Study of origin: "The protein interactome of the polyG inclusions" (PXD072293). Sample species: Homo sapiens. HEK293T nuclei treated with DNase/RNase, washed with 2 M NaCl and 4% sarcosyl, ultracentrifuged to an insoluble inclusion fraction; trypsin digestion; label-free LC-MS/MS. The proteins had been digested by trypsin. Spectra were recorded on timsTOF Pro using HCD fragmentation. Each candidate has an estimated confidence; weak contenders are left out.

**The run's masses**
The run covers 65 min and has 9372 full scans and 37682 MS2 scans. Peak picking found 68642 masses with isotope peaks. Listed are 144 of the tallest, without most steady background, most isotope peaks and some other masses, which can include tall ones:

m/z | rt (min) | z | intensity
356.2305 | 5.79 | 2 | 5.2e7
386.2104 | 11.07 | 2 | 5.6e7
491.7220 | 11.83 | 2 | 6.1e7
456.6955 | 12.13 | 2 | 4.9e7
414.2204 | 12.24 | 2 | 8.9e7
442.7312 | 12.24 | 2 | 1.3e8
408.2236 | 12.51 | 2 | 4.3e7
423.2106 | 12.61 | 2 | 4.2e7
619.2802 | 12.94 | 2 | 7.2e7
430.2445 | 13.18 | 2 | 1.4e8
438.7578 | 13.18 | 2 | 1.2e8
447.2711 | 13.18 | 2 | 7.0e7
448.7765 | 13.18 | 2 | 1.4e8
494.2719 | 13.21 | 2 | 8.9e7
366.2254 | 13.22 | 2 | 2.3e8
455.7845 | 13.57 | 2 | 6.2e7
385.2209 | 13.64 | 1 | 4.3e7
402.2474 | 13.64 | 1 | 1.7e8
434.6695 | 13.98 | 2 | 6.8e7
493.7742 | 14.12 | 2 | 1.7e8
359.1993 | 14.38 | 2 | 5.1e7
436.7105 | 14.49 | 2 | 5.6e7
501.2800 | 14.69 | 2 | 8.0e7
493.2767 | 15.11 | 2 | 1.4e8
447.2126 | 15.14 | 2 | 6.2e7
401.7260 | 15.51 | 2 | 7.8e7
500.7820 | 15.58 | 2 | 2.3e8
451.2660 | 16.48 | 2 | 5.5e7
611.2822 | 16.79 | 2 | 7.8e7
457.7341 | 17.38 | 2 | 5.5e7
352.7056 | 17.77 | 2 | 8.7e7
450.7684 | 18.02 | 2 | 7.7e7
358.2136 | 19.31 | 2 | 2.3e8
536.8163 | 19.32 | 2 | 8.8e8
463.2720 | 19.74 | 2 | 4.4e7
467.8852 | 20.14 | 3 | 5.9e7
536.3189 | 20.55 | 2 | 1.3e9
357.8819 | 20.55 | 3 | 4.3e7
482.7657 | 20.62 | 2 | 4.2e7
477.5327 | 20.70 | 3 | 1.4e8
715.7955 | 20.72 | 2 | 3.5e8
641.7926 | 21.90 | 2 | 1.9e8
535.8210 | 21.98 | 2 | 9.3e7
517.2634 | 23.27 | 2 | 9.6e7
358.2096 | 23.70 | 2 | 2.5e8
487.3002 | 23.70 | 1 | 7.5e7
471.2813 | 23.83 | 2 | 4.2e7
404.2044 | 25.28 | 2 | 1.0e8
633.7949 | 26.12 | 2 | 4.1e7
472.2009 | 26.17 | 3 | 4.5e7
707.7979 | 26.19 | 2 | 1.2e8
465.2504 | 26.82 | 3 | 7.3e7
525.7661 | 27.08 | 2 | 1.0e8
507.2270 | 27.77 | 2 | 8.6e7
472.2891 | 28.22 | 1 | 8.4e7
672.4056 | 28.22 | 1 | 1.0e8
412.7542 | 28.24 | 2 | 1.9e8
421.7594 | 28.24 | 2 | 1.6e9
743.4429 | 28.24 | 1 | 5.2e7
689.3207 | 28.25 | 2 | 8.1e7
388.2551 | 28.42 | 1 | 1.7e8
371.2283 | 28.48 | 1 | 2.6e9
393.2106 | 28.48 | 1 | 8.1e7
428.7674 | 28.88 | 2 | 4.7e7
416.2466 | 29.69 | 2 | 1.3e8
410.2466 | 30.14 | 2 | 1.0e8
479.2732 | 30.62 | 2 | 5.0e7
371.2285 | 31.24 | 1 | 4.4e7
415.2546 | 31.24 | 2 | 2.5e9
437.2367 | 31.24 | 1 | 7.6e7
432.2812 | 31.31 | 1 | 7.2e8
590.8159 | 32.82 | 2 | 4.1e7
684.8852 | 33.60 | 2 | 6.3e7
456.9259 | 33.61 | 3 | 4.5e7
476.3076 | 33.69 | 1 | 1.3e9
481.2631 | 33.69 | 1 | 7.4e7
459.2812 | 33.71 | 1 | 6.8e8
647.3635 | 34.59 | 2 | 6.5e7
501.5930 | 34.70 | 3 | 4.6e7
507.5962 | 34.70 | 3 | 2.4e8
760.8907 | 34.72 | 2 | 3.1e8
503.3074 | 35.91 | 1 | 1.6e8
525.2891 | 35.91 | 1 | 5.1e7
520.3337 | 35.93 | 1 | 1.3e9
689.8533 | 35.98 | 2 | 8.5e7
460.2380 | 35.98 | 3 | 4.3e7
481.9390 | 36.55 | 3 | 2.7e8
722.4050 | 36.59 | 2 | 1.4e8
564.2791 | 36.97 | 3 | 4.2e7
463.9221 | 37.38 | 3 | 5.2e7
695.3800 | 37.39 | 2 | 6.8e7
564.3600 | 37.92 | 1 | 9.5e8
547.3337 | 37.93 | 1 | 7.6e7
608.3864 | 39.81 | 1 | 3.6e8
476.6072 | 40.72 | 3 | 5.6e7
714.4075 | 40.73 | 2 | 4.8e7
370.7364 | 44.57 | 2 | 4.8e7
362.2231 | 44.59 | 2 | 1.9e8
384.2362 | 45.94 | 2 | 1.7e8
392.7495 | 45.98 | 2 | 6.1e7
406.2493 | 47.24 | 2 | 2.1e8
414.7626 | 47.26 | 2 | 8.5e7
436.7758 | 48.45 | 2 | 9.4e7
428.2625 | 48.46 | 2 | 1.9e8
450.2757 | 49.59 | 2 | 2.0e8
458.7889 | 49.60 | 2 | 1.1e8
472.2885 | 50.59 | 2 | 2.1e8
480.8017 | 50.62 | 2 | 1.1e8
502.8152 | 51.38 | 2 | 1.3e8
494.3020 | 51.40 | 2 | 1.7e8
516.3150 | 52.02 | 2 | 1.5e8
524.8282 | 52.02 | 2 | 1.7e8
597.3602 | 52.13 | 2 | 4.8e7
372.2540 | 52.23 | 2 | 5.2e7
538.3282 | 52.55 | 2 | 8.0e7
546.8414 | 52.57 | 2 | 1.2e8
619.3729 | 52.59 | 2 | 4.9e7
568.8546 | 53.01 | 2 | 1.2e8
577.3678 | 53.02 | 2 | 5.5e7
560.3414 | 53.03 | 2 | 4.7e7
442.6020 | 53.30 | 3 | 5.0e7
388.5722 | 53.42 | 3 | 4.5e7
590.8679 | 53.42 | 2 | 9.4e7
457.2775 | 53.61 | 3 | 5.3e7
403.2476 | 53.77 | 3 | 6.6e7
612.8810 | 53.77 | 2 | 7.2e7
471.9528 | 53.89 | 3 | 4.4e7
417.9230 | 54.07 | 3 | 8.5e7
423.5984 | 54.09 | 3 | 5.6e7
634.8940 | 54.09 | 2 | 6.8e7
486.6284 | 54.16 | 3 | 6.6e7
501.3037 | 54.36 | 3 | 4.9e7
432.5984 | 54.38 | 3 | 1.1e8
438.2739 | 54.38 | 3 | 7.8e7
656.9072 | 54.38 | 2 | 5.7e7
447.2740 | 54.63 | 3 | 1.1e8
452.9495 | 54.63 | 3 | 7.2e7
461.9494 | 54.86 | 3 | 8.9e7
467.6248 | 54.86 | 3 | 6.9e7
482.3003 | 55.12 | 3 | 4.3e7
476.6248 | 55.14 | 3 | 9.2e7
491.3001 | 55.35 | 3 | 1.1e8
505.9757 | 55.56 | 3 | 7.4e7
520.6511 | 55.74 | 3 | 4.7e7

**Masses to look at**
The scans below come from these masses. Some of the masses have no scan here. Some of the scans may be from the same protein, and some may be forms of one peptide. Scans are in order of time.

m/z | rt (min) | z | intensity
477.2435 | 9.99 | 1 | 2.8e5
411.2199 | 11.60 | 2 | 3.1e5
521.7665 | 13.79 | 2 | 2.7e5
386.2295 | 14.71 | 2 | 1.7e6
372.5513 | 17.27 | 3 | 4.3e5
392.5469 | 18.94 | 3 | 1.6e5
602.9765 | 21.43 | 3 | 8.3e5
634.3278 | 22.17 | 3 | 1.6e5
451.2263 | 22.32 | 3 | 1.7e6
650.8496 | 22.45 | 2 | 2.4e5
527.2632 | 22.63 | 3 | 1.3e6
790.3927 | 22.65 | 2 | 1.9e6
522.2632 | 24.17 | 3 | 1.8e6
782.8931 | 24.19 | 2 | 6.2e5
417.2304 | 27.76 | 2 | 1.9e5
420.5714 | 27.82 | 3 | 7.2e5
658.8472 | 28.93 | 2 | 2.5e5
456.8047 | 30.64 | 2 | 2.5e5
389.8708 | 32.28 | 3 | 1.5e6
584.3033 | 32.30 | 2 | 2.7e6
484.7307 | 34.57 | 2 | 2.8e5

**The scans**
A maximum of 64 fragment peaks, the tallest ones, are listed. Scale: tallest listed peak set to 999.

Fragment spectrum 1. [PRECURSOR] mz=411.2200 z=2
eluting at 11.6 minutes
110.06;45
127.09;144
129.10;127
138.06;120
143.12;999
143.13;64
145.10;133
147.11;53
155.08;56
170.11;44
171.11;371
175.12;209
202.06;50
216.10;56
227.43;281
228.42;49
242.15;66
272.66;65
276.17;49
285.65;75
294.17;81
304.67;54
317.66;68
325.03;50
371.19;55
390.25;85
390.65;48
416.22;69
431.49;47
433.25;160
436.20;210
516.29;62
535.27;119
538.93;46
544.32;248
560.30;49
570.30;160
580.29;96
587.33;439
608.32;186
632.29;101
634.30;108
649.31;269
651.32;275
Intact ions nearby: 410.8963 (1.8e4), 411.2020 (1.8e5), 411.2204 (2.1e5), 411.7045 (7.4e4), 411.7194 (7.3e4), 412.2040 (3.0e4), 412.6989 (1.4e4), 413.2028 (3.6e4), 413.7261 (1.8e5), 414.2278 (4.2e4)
Suggested sequence: AVAM[Oxidation]SK[Carbamyl]R
Certainty: high
Not ruled out: none close
Source protein: RNA-binding protein 14 (RBM14, Q96PK6)
Matched peaks: y1 +R 175.12 | y3 +SK[Carbamyl] 433.25 | y4 +M[Oxidation] 580.29 | y5 +A 651.32 | b2 +AV 171.11 | b3 +A 242.15 | y3-NH3 416.22 | y4-CH4SO 516.29 | y5-CH4SO 587.33 | y5-NH3 634.30 | y5-NH3++ 317.66 | a2 143.12

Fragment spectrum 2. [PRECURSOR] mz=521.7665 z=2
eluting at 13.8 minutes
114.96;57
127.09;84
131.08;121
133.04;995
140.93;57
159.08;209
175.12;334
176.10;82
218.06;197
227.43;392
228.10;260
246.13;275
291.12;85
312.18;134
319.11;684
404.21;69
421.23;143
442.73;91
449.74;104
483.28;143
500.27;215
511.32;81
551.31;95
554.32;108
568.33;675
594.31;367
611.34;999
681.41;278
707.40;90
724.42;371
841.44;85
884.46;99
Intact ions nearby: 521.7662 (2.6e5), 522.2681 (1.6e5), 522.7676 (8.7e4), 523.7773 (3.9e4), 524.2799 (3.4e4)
Suggested sequence: TGC[Carbamidomethyl]IGAK[Carbamyl]HR
Certainty: high
Not ruled out: none close
Source protein: Large ribosomal subunit protein uL5 (RPL11, P62913)
Matched peaks: y1 +R 175.12 | y2 +H 312.18 | y3 +K[Carbamyl] 483.28 | y4 +A 554.32 | y5 +G 611.34 | y6 +I 724.42 | y7 +C[Carbamidomethyl] 884.46 | y7++ 442.73 | b2 +TG 159.08 | b3 +C[Carbamidomethyl] 319.11 | y5-NH3 594.31 | y6-NH3 707.40 | a2 131.08 | a3 291.12 | internal-GC[Carbamidomethyl] 218.06 | immonium C(cam) 133.04

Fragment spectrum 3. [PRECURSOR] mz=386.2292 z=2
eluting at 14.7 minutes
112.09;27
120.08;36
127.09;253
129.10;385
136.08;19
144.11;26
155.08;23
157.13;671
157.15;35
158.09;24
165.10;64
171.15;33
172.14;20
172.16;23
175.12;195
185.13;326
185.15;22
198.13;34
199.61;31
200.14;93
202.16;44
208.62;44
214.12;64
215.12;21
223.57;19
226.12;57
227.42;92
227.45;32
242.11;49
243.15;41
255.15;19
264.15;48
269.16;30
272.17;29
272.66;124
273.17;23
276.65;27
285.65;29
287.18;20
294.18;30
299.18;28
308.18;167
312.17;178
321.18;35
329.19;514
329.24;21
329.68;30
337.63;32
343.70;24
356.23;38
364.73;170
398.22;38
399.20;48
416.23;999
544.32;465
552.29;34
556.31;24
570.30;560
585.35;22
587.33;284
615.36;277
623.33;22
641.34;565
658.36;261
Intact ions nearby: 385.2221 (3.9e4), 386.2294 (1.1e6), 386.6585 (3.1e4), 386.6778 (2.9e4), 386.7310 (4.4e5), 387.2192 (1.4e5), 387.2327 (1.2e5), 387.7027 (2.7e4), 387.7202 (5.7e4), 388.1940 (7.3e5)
Suggested sequence: LAK[Carbamyl]SPGR
Certainty: high
Not ruled out: none close
Source protein: Suppressor of SWI4 1 homolog (PPAN, Q9NQ55)
Matched peaks: y1 +R 175.12 | y3 +PG 329.19 | y4 +S 416.23 | y4++ 208.62 | y5 +K[Carbamyl] 587.33 | y6 +A 658.36 | y6++ 329.68 | b2 +LA 185.13 | b3 +K[Carbamyl] 356.23 | y1-NH3 158.09 | y3-NH3 312.17 | y4-H2O 398.22 | y4-H2O++ 199.61 | y5-NH3 570.30 | y5-NH3++ 285.65 | y6-NH3 641.34 | y6-NH3++ 321.18 | a2 157.13 | internal-PG-CO 127.09 | internal-PG 155.08 | internal-SPG 242.11 | internal-AK[Carbamyl] 243.15 | immonium R-NH3 112.09

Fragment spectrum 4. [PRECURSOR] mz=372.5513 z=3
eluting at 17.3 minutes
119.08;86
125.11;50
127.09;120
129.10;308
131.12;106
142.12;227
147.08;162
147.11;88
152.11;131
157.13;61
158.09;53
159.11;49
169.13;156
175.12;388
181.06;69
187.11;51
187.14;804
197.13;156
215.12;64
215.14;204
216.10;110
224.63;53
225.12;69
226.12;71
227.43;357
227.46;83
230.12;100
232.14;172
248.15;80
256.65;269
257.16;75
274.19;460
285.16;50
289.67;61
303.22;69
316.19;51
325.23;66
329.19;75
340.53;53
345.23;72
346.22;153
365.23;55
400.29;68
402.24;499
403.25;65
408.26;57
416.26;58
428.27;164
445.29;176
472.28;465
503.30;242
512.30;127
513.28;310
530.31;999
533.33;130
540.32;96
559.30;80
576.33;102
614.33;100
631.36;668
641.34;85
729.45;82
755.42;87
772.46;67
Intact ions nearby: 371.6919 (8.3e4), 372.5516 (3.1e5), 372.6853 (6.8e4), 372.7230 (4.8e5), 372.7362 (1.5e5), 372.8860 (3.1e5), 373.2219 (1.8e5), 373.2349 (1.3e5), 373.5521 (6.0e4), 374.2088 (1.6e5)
Suggested sequence: SQKPVMVK[Carbamyl]R
Certainty: low
Not ruled out: none close
Source protein: Large ribosomal subunit protein eL28 (RPL28, P46779), if the peptide is right
Matched peaks: y1 +R 175.12 | y2 +K[Carbamyl] 346.22 | y3 +V 445.29 | y4 +M 576.33 | y6 +PV 772.46 | b2 +SQ 216.10 | b5 +KPV 540.32 | y1-NH3 158.09 | y2-NH3 329.19 | y3-NH3 428.27 | y4-NH3 559.30 | y6-NH3 755.42

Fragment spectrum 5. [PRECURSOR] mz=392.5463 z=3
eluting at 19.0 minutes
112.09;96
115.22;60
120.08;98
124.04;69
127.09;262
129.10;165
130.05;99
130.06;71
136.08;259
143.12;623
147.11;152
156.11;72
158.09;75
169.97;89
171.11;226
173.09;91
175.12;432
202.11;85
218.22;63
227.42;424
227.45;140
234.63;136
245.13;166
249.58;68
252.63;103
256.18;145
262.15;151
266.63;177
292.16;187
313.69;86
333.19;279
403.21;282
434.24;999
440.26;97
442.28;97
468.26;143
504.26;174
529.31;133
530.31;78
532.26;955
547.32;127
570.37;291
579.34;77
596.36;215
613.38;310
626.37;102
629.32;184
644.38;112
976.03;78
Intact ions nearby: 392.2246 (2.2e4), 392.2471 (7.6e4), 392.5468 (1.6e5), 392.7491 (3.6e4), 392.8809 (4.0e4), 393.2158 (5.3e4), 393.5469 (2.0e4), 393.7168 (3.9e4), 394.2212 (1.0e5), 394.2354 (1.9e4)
Suggested sequence: RVM[Oxidation]EPLTASR
Certainty: very high
Not ruled out: none close
Source protein: Suppressor of SWI4 1 homolog (PPAN, Q9NQ55)
Matched peaks: y1 +R 175.12 | y2 +S 262.15 | y3 +A 333.19 | y4 +T 434.24 | y5 +L 547.32 | y6 +P 644.38 | b2 +RV 256.18 | b3 +M[Oxidation] 403.21 | b3++ 202.11 | b4 +E 532.26 | b4++ 266.63 | b5 +P 629.32 | y1-NH3 158.09 | y2-NH3 245.13 | y5-H2O 529.31 | y6-H2O 626.37 | y6-H2O++ 313.69 | b2-NH3++ 120.08 | b4-CH4SO 468.26 | a4 504.26 | internal-TA 173.09 | immonium R-NH3 112.09

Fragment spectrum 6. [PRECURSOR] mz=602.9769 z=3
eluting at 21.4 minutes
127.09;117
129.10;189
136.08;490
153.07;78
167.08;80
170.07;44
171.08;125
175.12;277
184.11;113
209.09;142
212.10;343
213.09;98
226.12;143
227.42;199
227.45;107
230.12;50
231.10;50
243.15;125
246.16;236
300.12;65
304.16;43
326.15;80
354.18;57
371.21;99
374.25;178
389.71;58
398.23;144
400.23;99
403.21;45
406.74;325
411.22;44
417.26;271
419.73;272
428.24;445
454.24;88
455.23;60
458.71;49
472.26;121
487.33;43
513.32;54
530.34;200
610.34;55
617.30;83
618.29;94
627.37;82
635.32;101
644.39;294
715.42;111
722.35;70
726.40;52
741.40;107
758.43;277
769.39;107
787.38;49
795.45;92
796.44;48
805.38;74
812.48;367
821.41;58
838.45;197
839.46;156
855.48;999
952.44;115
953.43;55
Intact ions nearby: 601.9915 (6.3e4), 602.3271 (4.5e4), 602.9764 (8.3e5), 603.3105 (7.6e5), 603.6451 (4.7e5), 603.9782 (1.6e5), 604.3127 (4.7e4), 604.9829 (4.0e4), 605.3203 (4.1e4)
Suggested sequence: NKQTYSTEPNNLK[Carbamyl]AR
Certainty: high
Not ruled out: none close
Source protein: Large ribosomal subunit protein eL28 (RPL28, P46779)
Matched peaks: y1 +R 175.12 | y2 +A 246.16 | y3 +K[Carbamyl] 417.26 | y4 +L 530.34 | y5 +N 644.39 | y6 +N 758.43 | y7 +P 855.48 | y7++ 428.24 | b2 +NK 243.15 | b3 +Q 371.21 | b4 +T 472.26 | b5 +Y 635.32 | b6 +S 722.35 | b8 +TE 952.44 | y3-NH3 400.23 | y4-NH3 513.32 | y5-NH3 627.37 | y6-NH3 741.40 | y7-NH3 838.45 | y7-NH3++ 419.73 | b2-NH3 226.12 | b3-NH3 354.18 | b4-H2O 454.24 | b5-H2O 617.30 | b5-NH3 618.29 | b7-H2O 805.38 | internal-PN-CO 184.11 | internal-PN 212.10 | internal-TE-H2O 213.09 | internal-QT 230.12 | internal-TE 231.10 | internal-PNN 326.15 | internal-PNNLK[Carbamyl] 610.34 | immonium Y 136.08

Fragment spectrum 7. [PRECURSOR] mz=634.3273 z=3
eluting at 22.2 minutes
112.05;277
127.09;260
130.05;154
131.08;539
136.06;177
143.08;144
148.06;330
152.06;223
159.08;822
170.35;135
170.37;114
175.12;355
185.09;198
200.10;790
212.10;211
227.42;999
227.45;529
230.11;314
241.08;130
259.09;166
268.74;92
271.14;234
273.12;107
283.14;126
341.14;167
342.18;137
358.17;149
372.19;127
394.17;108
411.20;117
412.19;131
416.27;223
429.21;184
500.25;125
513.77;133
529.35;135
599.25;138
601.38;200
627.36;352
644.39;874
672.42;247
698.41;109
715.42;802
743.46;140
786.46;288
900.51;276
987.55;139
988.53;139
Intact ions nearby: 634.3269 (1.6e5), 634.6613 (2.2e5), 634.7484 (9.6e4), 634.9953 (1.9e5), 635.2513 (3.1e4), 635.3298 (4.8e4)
Suggested sequence: SAAQAAAQTNSNAAGK[Carbamyl]QLR
Certainty: high
Not ruled out: none close
Source protein: SERPINE1 mRNA-binding protein 1 (SERBP1, Q8NC51)
Matched peaks: y1 +R 175.12 | y3 +QL 416.27 | y5 +GK[Carbamyl] 644.39 | y6 +A 715.42 | y7 +A 786.46 | y8 +N 900.51 | y9 +S 987.55 | b2 +SA 159.08 | b3 +A 230.11 | b4 +Q 358.17 | b5 +A 429.21 | b6 +A 500.25 | y5-NH3 627.36 | b3-H2O 212.10 | b4-NH3 341.14 | b5-H2O 411.20 | b5-NH3 412.19 | a2 131.08 | internal-AA 143.08 | internal-AQ 200.10 | internal-AAQ 271.14 | internal-SNA 273.12

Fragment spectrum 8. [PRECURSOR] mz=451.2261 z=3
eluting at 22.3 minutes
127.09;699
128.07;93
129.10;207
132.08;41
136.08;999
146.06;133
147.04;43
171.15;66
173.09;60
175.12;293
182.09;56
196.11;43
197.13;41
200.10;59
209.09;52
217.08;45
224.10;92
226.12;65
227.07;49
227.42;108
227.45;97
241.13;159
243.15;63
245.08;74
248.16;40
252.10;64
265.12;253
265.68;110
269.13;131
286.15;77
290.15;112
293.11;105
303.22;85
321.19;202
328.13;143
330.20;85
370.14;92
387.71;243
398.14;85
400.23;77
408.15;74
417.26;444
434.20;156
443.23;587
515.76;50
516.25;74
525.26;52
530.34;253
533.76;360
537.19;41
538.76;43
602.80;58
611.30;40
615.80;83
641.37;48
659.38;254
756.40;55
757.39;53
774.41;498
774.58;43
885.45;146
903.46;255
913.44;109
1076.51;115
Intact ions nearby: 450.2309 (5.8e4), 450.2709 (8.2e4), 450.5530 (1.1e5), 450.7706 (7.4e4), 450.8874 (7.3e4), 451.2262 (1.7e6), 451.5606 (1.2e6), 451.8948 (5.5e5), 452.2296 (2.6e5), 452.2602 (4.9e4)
Suggested sequence: EDFVSDELRNK
Certainty: high
Not ruled out: none close
Source protein: Inactive C-alpha-formylglycine-generating enzyme 2 (SUMF2, Q8NBJ7)
Matched peaks: y3 +RNK 417.26 | y4 +L 530.34 | y4++ 265.68 | y5 +E 659.38 | y5++ 330.20 | y6 +D 774.41 | y6++ 387.71 | b2 +ED 245.08 | y1-H2O 129.10 | y2-H2O 243.15 | y3-NH3 400.23 | y5-H2O 641.37 | y5-H2O++ 321.19 | y6-H2O 756.40 | y10-H2O++ 602.80 | b2-H2O 227.07 | a2 217.08

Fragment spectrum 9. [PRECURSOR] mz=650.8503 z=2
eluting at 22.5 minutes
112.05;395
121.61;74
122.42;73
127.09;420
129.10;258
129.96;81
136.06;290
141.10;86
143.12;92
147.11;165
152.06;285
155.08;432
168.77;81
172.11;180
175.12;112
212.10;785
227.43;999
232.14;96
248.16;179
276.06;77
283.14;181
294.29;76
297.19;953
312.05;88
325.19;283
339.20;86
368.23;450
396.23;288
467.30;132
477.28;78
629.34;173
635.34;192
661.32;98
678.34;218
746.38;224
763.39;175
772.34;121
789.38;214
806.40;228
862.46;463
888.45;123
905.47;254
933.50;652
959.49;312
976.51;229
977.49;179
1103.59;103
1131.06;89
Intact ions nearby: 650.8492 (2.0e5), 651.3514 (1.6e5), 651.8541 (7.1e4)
Suggested sequence: GPGLAVQSGDK[Carbamyl]TK
Certainty: high
Not ruled out: none close
Source protein: RNA-binding protein 14 (RBM14, Q96PK6)
Matched peaks: y1 +K 147.11 | y2 +T 248.16 | y6 678.34 | y7 +Q 806.40 | y8 +V 905.47 | y9 +A 976.51 | b2 +GP 155.08 | b3 +G 212.10 | b4 +L 325.19 | b5 +A 396.23 | y1-H2O 129.10 | y6-NH3 661.32 | y7-NH3 789.38 | y8-NH3 888.45 | y9-NH3 959.49 | b6-H2O 477.28 | a2 127.09 | a4 297.19 | a5 368.23 | internal-PGLA 339.20

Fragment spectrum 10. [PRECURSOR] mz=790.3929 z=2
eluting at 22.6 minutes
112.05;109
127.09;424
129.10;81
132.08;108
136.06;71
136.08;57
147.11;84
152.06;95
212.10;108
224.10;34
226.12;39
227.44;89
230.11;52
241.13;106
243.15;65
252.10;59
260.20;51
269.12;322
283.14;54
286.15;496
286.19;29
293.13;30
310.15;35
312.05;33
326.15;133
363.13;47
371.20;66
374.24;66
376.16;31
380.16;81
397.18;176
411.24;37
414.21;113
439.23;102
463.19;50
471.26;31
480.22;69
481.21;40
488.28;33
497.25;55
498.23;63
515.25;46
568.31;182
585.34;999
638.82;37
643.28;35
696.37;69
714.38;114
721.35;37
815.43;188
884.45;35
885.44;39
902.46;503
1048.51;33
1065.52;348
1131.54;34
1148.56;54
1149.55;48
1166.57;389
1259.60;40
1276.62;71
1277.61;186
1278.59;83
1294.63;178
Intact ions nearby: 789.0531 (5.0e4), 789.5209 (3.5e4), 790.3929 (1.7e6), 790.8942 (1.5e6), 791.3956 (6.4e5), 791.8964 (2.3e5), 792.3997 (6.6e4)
Suggested sequence: NK[Carbamyl]QTYSTEPNNLK
Certainty: high
Not ruled out: none close
Source protein: Large ribosomal subunit protein eL28 (RPL28, P46779)
Matched peaks: y1 +K 147.11 | y2 +L 260.20 | y3 +N 374.24 | y4 +N 488.28 | y5 +P 585.34 | y6 +E 714.38 | y7 +T 815.43 | y8 +S 902.46 | y9 +Y 1065.52 | y10 +T 1166.57 | y11 +Q 1294.63 | b2 +NK[Carbamyl] 286.15 | b3 +Q 414.21 | b4 +T 515.25 | y1-H2O 129.10 | y4-NH3 471.26 | y5-NH3 568.31 | y6-H2O 696.37 | y8-H2O 884.45 | y8-NH3 885.44 | y10-H2O 1148.56 | y10-NH3 1149.55 | y11-H2O 1276.62 | y11-NH3 1277.61 | y11-H2O++ 638.82 | b2-NH3 269.12 | b3-NH3 397.18 | b4-H2O 497.25 | internal-PN 212.10 | internal-QT 230.11 | internal-PNN 326.15 | internal-PNNL 439.23 | immonium Y 136.08

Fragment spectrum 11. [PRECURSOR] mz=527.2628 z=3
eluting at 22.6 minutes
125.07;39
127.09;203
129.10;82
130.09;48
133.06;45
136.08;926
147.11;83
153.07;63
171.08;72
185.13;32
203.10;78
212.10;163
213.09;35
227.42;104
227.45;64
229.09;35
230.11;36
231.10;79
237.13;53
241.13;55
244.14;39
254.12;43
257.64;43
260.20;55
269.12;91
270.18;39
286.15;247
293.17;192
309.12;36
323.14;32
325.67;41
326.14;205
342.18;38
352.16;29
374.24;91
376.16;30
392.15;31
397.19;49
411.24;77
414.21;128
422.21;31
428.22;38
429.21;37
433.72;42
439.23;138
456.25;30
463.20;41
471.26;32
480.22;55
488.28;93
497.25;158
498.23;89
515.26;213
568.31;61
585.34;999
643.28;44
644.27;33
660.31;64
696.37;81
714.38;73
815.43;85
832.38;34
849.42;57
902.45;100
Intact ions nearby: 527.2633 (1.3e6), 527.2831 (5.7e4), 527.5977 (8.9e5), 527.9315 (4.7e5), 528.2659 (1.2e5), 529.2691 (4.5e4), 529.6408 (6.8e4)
Same neutral mass as scan 10, in a different charge state and at about the same time. The peaks in common include scan 10's y1, y2, y3, y4, y5, y6, y7 and y8.
Suggested sequence: NK[Carbamyl]QTYSTEPNNLK
Certainty: moderate
Not ruled out: [Carbamyl]-NKQTYSTEPNNLK, very low
Positional isomers that this scan does not fully resolve.
Source protein: Large ribosomal subunit protein eL28 (RPL28, P46779)
Matched peaks, assuming the first: y1 +K 147.11 | y2 +L 260.20 | y3 +N 374.24 | y4 +N 488.28 | y5 +P 585.34 | y5++ 293.17 | y6 +E 714.38 | y7 +T 815.43 | y8 +S 902.45 | b2 +NK[Carbamyl] 286.15 | b3 +Q 414.21 | b4 +T 515.26 | b8++ 498.23 | y1-H2O 129.10 | y1-NH3 130.09 | y4-NH3 471.26 | y5-NH3 568.31 | y6-H2O 696.37 | b2-NH3 269.12 | b3-NH3 397.19 | b4-H2O 497.25 | b5-H2O 660.31 | internal-TE-CO 203.10 | internal-PN 212.10 | internal-TE-H2O 213.09 | internal-NN 229.09 | internal-TE 231.10 | internal-PNN 326.14 | internal-NNL 342.18 | internal-PNNL 439.23 | immonium Y 136.08

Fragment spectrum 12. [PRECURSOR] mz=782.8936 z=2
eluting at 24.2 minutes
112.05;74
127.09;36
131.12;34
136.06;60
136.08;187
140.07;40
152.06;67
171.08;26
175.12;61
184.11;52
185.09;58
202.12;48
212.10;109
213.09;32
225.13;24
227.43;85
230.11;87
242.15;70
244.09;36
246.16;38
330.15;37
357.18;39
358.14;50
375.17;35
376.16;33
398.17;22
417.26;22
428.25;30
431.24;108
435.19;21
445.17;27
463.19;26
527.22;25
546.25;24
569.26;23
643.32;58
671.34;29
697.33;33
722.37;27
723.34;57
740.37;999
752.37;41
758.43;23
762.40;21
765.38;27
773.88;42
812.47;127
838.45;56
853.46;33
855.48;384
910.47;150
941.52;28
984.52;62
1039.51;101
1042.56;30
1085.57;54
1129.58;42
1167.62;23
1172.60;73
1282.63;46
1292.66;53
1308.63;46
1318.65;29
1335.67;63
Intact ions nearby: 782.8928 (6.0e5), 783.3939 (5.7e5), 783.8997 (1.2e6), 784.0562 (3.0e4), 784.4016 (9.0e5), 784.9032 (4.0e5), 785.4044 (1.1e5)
Against scan 6, the neutral mass is about 242.14 Da lighter. The peaks in common include scan 6's y1, y2, y3, y6, y7 and y7++. Shifted by that mass: scan 6's b4 to 230.11 (b2 here).
Suggested sequence: QTYSTEPNNLK[Carbamyl]AR
Certainty: high
Not ruled out: none close
Source protein: Large ribosomal subunit protein eL28 (RPL28, P46779)
Matched peaks: y1 +R 175.12 | y2 +A 246.16 | y3 +K[Carbamyl] 417.26 | y6 +NNL 758.43 | y7 +P 855.48 | y7++ 428.25 | y8 +E 984.52 | y9 +T 1085.57 | y10 +S 1172.60 | y11 +Y 1335.67 | b2 +QT 230.11 | y7-NH3 838.45 | y11-NH3 1318.65 | b2-H2O 212.10 | b2-NH3 213.09 | b3-H2O 375.17 | b3-NH3 376.16 | b4-NH3 463.19 | a2 202.12 | parent-H2O++ 773.88 | immonium Y 136.08

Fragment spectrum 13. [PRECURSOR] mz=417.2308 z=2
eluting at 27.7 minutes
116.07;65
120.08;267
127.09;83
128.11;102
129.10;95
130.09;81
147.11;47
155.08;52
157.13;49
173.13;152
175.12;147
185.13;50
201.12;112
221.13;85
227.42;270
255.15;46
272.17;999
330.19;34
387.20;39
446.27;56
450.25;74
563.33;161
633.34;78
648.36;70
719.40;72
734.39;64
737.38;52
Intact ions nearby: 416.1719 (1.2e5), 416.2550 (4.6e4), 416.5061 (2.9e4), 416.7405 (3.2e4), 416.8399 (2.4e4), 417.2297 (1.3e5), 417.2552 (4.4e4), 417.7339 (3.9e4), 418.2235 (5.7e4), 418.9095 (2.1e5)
Suggested sequence: VTFVDPR
Certainty: very high
Not ruled out: none close
Source protein: Cartilage intermediate layer protein 2 (CILP2, Q8IUL8)
Matched peaks: y1 +R 175.12 | y2 +P 272.17 | y3 +D 387.20 | y5 +FV 633.34 | y6 +T 734.39 | b2 +VT 201.12 | y2-NH3 255.15 | b3-H2O 330.19 | a2 173.13 | immonium F 120.08

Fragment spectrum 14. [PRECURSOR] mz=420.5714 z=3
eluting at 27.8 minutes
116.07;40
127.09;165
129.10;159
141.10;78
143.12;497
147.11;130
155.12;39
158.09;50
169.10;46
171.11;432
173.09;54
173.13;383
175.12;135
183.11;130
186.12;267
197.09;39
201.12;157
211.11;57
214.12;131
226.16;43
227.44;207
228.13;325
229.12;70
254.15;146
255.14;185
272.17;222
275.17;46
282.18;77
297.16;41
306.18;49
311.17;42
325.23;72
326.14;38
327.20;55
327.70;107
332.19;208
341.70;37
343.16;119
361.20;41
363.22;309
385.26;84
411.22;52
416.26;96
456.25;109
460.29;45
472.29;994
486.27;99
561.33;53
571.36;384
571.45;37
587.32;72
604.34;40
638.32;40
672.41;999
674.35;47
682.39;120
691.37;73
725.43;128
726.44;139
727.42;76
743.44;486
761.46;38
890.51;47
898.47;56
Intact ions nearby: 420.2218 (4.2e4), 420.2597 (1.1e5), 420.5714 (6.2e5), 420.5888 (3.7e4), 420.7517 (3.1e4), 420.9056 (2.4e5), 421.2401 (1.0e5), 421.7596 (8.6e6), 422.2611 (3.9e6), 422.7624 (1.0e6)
Suggested sequence: INVELSTK[Carbamyl]GQK
Certainty: low
Not ruled out: none close
Source protein: RNA-binding protein 14 (RBM14, Q96PK6), if the peptide is right
Matched peaks: y1 +K 147.11 | y2 +Q 275.17 | y3 +G 332.19 | y5 +TK[Carbamyl] 604.34 | y6 +S 691.37 | b2 +IN 228.13 | b3 +V 327.20 | b4 +E 456.25 | y1-H2O 129.10 | y4-NH3 486.27 | y5-NH3 587.32 | y6-NH3 674.35 | b2-NH3 211.11

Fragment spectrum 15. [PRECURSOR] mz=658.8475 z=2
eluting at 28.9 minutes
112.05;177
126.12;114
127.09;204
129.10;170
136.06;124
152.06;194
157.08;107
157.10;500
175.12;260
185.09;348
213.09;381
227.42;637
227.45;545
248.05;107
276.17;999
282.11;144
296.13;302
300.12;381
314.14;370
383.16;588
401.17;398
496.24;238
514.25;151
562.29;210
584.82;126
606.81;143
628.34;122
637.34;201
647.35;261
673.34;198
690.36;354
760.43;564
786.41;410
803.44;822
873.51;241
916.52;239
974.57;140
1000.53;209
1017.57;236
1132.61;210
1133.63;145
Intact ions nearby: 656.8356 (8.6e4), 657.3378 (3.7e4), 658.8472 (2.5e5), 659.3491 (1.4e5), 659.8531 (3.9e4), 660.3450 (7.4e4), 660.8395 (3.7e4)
Suggested sequence: SPDTILQK[Carbamyl]DTR
Certainty: high
Not ruled out: none close
Source protein: Eukaryotic translation initiation factor 2 subunit 2 (EIF2S2, P20042)
Matched peaks: y1 +R 175.12 | y2 +T 276.17 | y4 +K[Carbamyl]D 562.29 | y5 +Q 690.36 | y6 +L 803.44 | y7 +I 916.52 | y8 +T 1017.57 | y9 +D 1132.61 | b2 +SP 185.09 | b3 +D 300.12 | b4 +T 401.17 | b5 +I 514.25 | y6-NH3 786.41 | y8-NH3 1000.53 | y10-NH3++ 606.81 | b3-H2O 282.11 | b4-H2O 383.16 | b5-H2O 496.24 | a2 157.10 | internal-PD 213.09 | internal-PDT-H2O 296.13 | internal-PDT 314.14

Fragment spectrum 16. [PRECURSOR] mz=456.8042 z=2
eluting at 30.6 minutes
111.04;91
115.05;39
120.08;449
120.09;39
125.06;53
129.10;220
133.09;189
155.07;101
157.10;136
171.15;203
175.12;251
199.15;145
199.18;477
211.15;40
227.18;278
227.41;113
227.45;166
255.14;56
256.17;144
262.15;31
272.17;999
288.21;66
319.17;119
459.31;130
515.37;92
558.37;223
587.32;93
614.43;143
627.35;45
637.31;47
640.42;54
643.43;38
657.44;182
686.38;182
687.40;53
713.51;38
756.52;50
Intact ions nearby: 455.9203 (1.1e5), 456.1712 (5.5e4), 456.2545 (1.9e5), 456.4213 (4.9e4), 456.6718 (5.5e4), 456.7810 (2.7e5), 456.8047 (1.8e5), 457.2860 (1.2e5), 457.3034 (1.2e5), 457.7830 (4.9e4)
Suggested sequence: GVVVVIK[Carbamyl]R
Certainty: high
Not ruled out: none close
Source protein: Large ribosomal subunit protein eL28 (RPL28, P46779)
Matched peaks: y1 +R 175.12 | y3 +IK[Carbamyl] 459.31 | y4 +V 558.37 | y5 +V 657.44 | y6 +V 756.52 | b2 +GV 157.10 | b3 +V 256.17 | y5-NH3 640.42 | a2 129.10

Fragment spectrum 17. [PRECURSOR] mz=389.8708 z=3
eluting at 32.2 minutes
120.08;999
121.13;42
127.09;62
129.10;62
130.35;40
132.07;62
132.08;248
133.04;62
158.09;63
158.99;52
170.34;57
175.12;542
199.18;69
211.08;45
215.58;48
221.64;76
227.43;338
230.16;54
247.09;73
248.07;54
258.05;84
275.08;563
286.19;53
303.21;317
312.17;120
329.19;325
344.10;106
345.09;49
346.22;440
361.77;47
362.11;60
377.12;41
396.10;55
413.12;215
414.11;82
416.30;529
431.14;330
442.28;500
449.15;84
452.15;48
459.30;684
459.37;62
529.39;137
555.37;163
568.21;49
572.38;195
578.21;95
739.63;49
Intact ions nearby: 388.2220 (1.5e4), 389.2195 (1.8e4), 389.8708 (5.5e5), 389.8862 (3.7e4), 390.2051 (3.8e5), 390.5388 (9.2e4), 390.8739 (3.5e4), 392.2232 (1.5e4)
Suggested sequence: NC[Carbamidomethyl]SSFLIK[Carbamyl]R
Certainty: high
Not ruled out: none close
Source protein: Large ribosomal subunit protein eL28 (RPL28, P46779)
Matched peaks: y1 +R 175.12 | y2 +K[Carbamyl] 346.22 | y3 +I 459.30 | y3++ 230.16 | y4 +L 572.38 | b2 +NC[Carbamidomethyl] 275.08 | b3 +S 362.11 | b4 +S 449.15 | y1-NH3 158.09 | y2-NH3 329.19 | y3-NH3 442.28 | y3-NH3++ 221.64 | y4-NH3 555.37 | b2-NH3 258.05 | b3-H2O 344.10 | b3-NH3 345.09 | b4-H2O 431.14 | b5-H2O 578.21 | a2 247.09 | internal-C[Carbamidomethyl]S 248.07 | immonium F 120.08 | immonium C(cam) 133.04

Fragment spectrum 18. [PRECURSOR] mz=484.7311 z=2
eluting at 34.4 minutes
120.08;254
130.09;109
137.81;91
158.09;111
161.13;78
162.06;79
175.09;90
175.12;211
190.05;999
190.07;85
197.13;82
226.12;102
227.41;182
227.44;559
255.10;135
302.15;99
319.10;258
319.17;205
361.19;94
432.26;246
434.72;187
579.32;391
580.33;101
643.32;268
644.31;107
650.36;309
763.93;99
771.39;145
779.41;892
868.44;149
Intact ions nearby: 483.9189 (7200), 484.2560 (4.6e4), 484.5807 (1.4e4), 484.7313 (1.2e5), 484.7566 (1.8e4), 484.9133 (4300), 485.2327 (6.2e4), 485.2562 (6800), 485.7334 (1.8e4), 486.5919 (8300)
Suggested sequence: [Acetyl]-M[Oxidation]EAFLGSR
Certainty: very high
Not ruled out: none close
Source protein: Proteasome subunit beta type-4 (PSMB4, P28070)
Matched peaks: y1 +R 175.12 | y3 +GS 319.17 | y4 +L 432.26 | y5 +F 579.32 | y6 +A 650.36 | y7 +E 779.41 | b1 +[Acetyl]-M[Oxidation] 190.05 | b2 +E 319.10 | y1-NH3 158.09 | y3-NH3 302.15 | b2-CH4SO 255.10 | a1 162.06 | immonium F 120.08

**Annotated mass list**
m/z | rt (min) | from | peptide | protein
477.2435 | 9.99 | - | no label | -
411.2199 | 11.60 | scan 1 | AVAM[Oxidation]SK[Carbamyl]R | RBM14
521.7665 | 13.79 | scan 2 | TGC[Carbamidomethyl]IGAK[Carbamyl]HR | RPL11
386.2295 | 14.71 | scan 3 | LAK[Carbamyl]SPGR | PPAN
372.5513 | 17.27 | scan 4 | SQKPVMVK[Carbamyl]R (only a guess) | RPL28, if the peptide is right
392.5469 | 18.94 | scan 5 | RVM[Oxidation]EPLTASR | PPAN
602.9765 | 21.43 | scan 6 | NKQTYSTEPNNLK[Carbamyl]AR | RPL28
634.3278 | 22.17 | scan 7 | SAAQAAAQTNSNAAGK[Carbamyl]QLR | SERBP1
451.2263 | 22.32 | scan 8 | EDFVSDELRNK | SUMF2
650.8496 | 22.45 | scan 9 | GPGLAVQSGDK[Carbamyl]TK | RBM14
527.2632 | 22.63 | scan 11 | NK[Carbamyl]QTYSTEPNNLK (site uncertain) | RPL28
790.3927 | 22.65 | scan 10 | NK[Carbamyl]QTYSTEPNNLK | RPL28
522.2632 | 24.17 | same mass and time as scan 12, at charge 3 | QTYSTEPNNLK[Carbamyl]AR | RPL28
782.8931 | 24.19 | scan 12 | QTYSTEPNNLK[Carbamyl]AR | RPL28
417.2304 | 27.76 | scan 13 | VTFVDPR | CILP2
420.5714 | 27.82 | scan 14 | INVELSTK[Carbamyl]GQK (only a guess) | RBM14, if the peptide is right
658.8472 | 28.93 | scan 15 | SPDTILQK[Carbamyl]DTR | EIF2S2
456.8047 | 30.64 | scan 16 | GVVVVIK[Carbamyl]R | RPL28
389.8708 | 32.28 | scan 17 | NC[Carbamidomethyl]SSFLIK[Carbamyl]R | RPL28
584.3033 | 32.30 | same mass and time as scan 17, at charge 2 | NC[Carbamidomethyl]SSFLIK[Carbamyl]R | RPL28
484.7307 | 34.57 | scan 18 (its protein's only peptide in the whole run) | [Acetyl]-M[Oxidation]EAFLGSR | PSMB4 (rests on one peptide)

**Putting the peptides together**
- Scans 1 and 9: 2 peptides of RNA-binding protein 14 (RBM14, Q96PK6). These scans cover residues 154-166 and 595-601 of its 669 residues. Scan 14 may belong here too.
- Scans 3 and 5: 2 peptides of Suppressor of SWI4 1 homolog (PPAN, Q9NQ55). These scans cover residues 52-61 and 411-417 of its 473 residues.
- Scans 6, 10, 11, 12, 16 and 17: 5 peptides of Large ribosomal subunit protein eL28 (RPL28, P46779). These scans cover residues 12-35 and 59-66 of its 137 residues. Scan 4 may belong here too.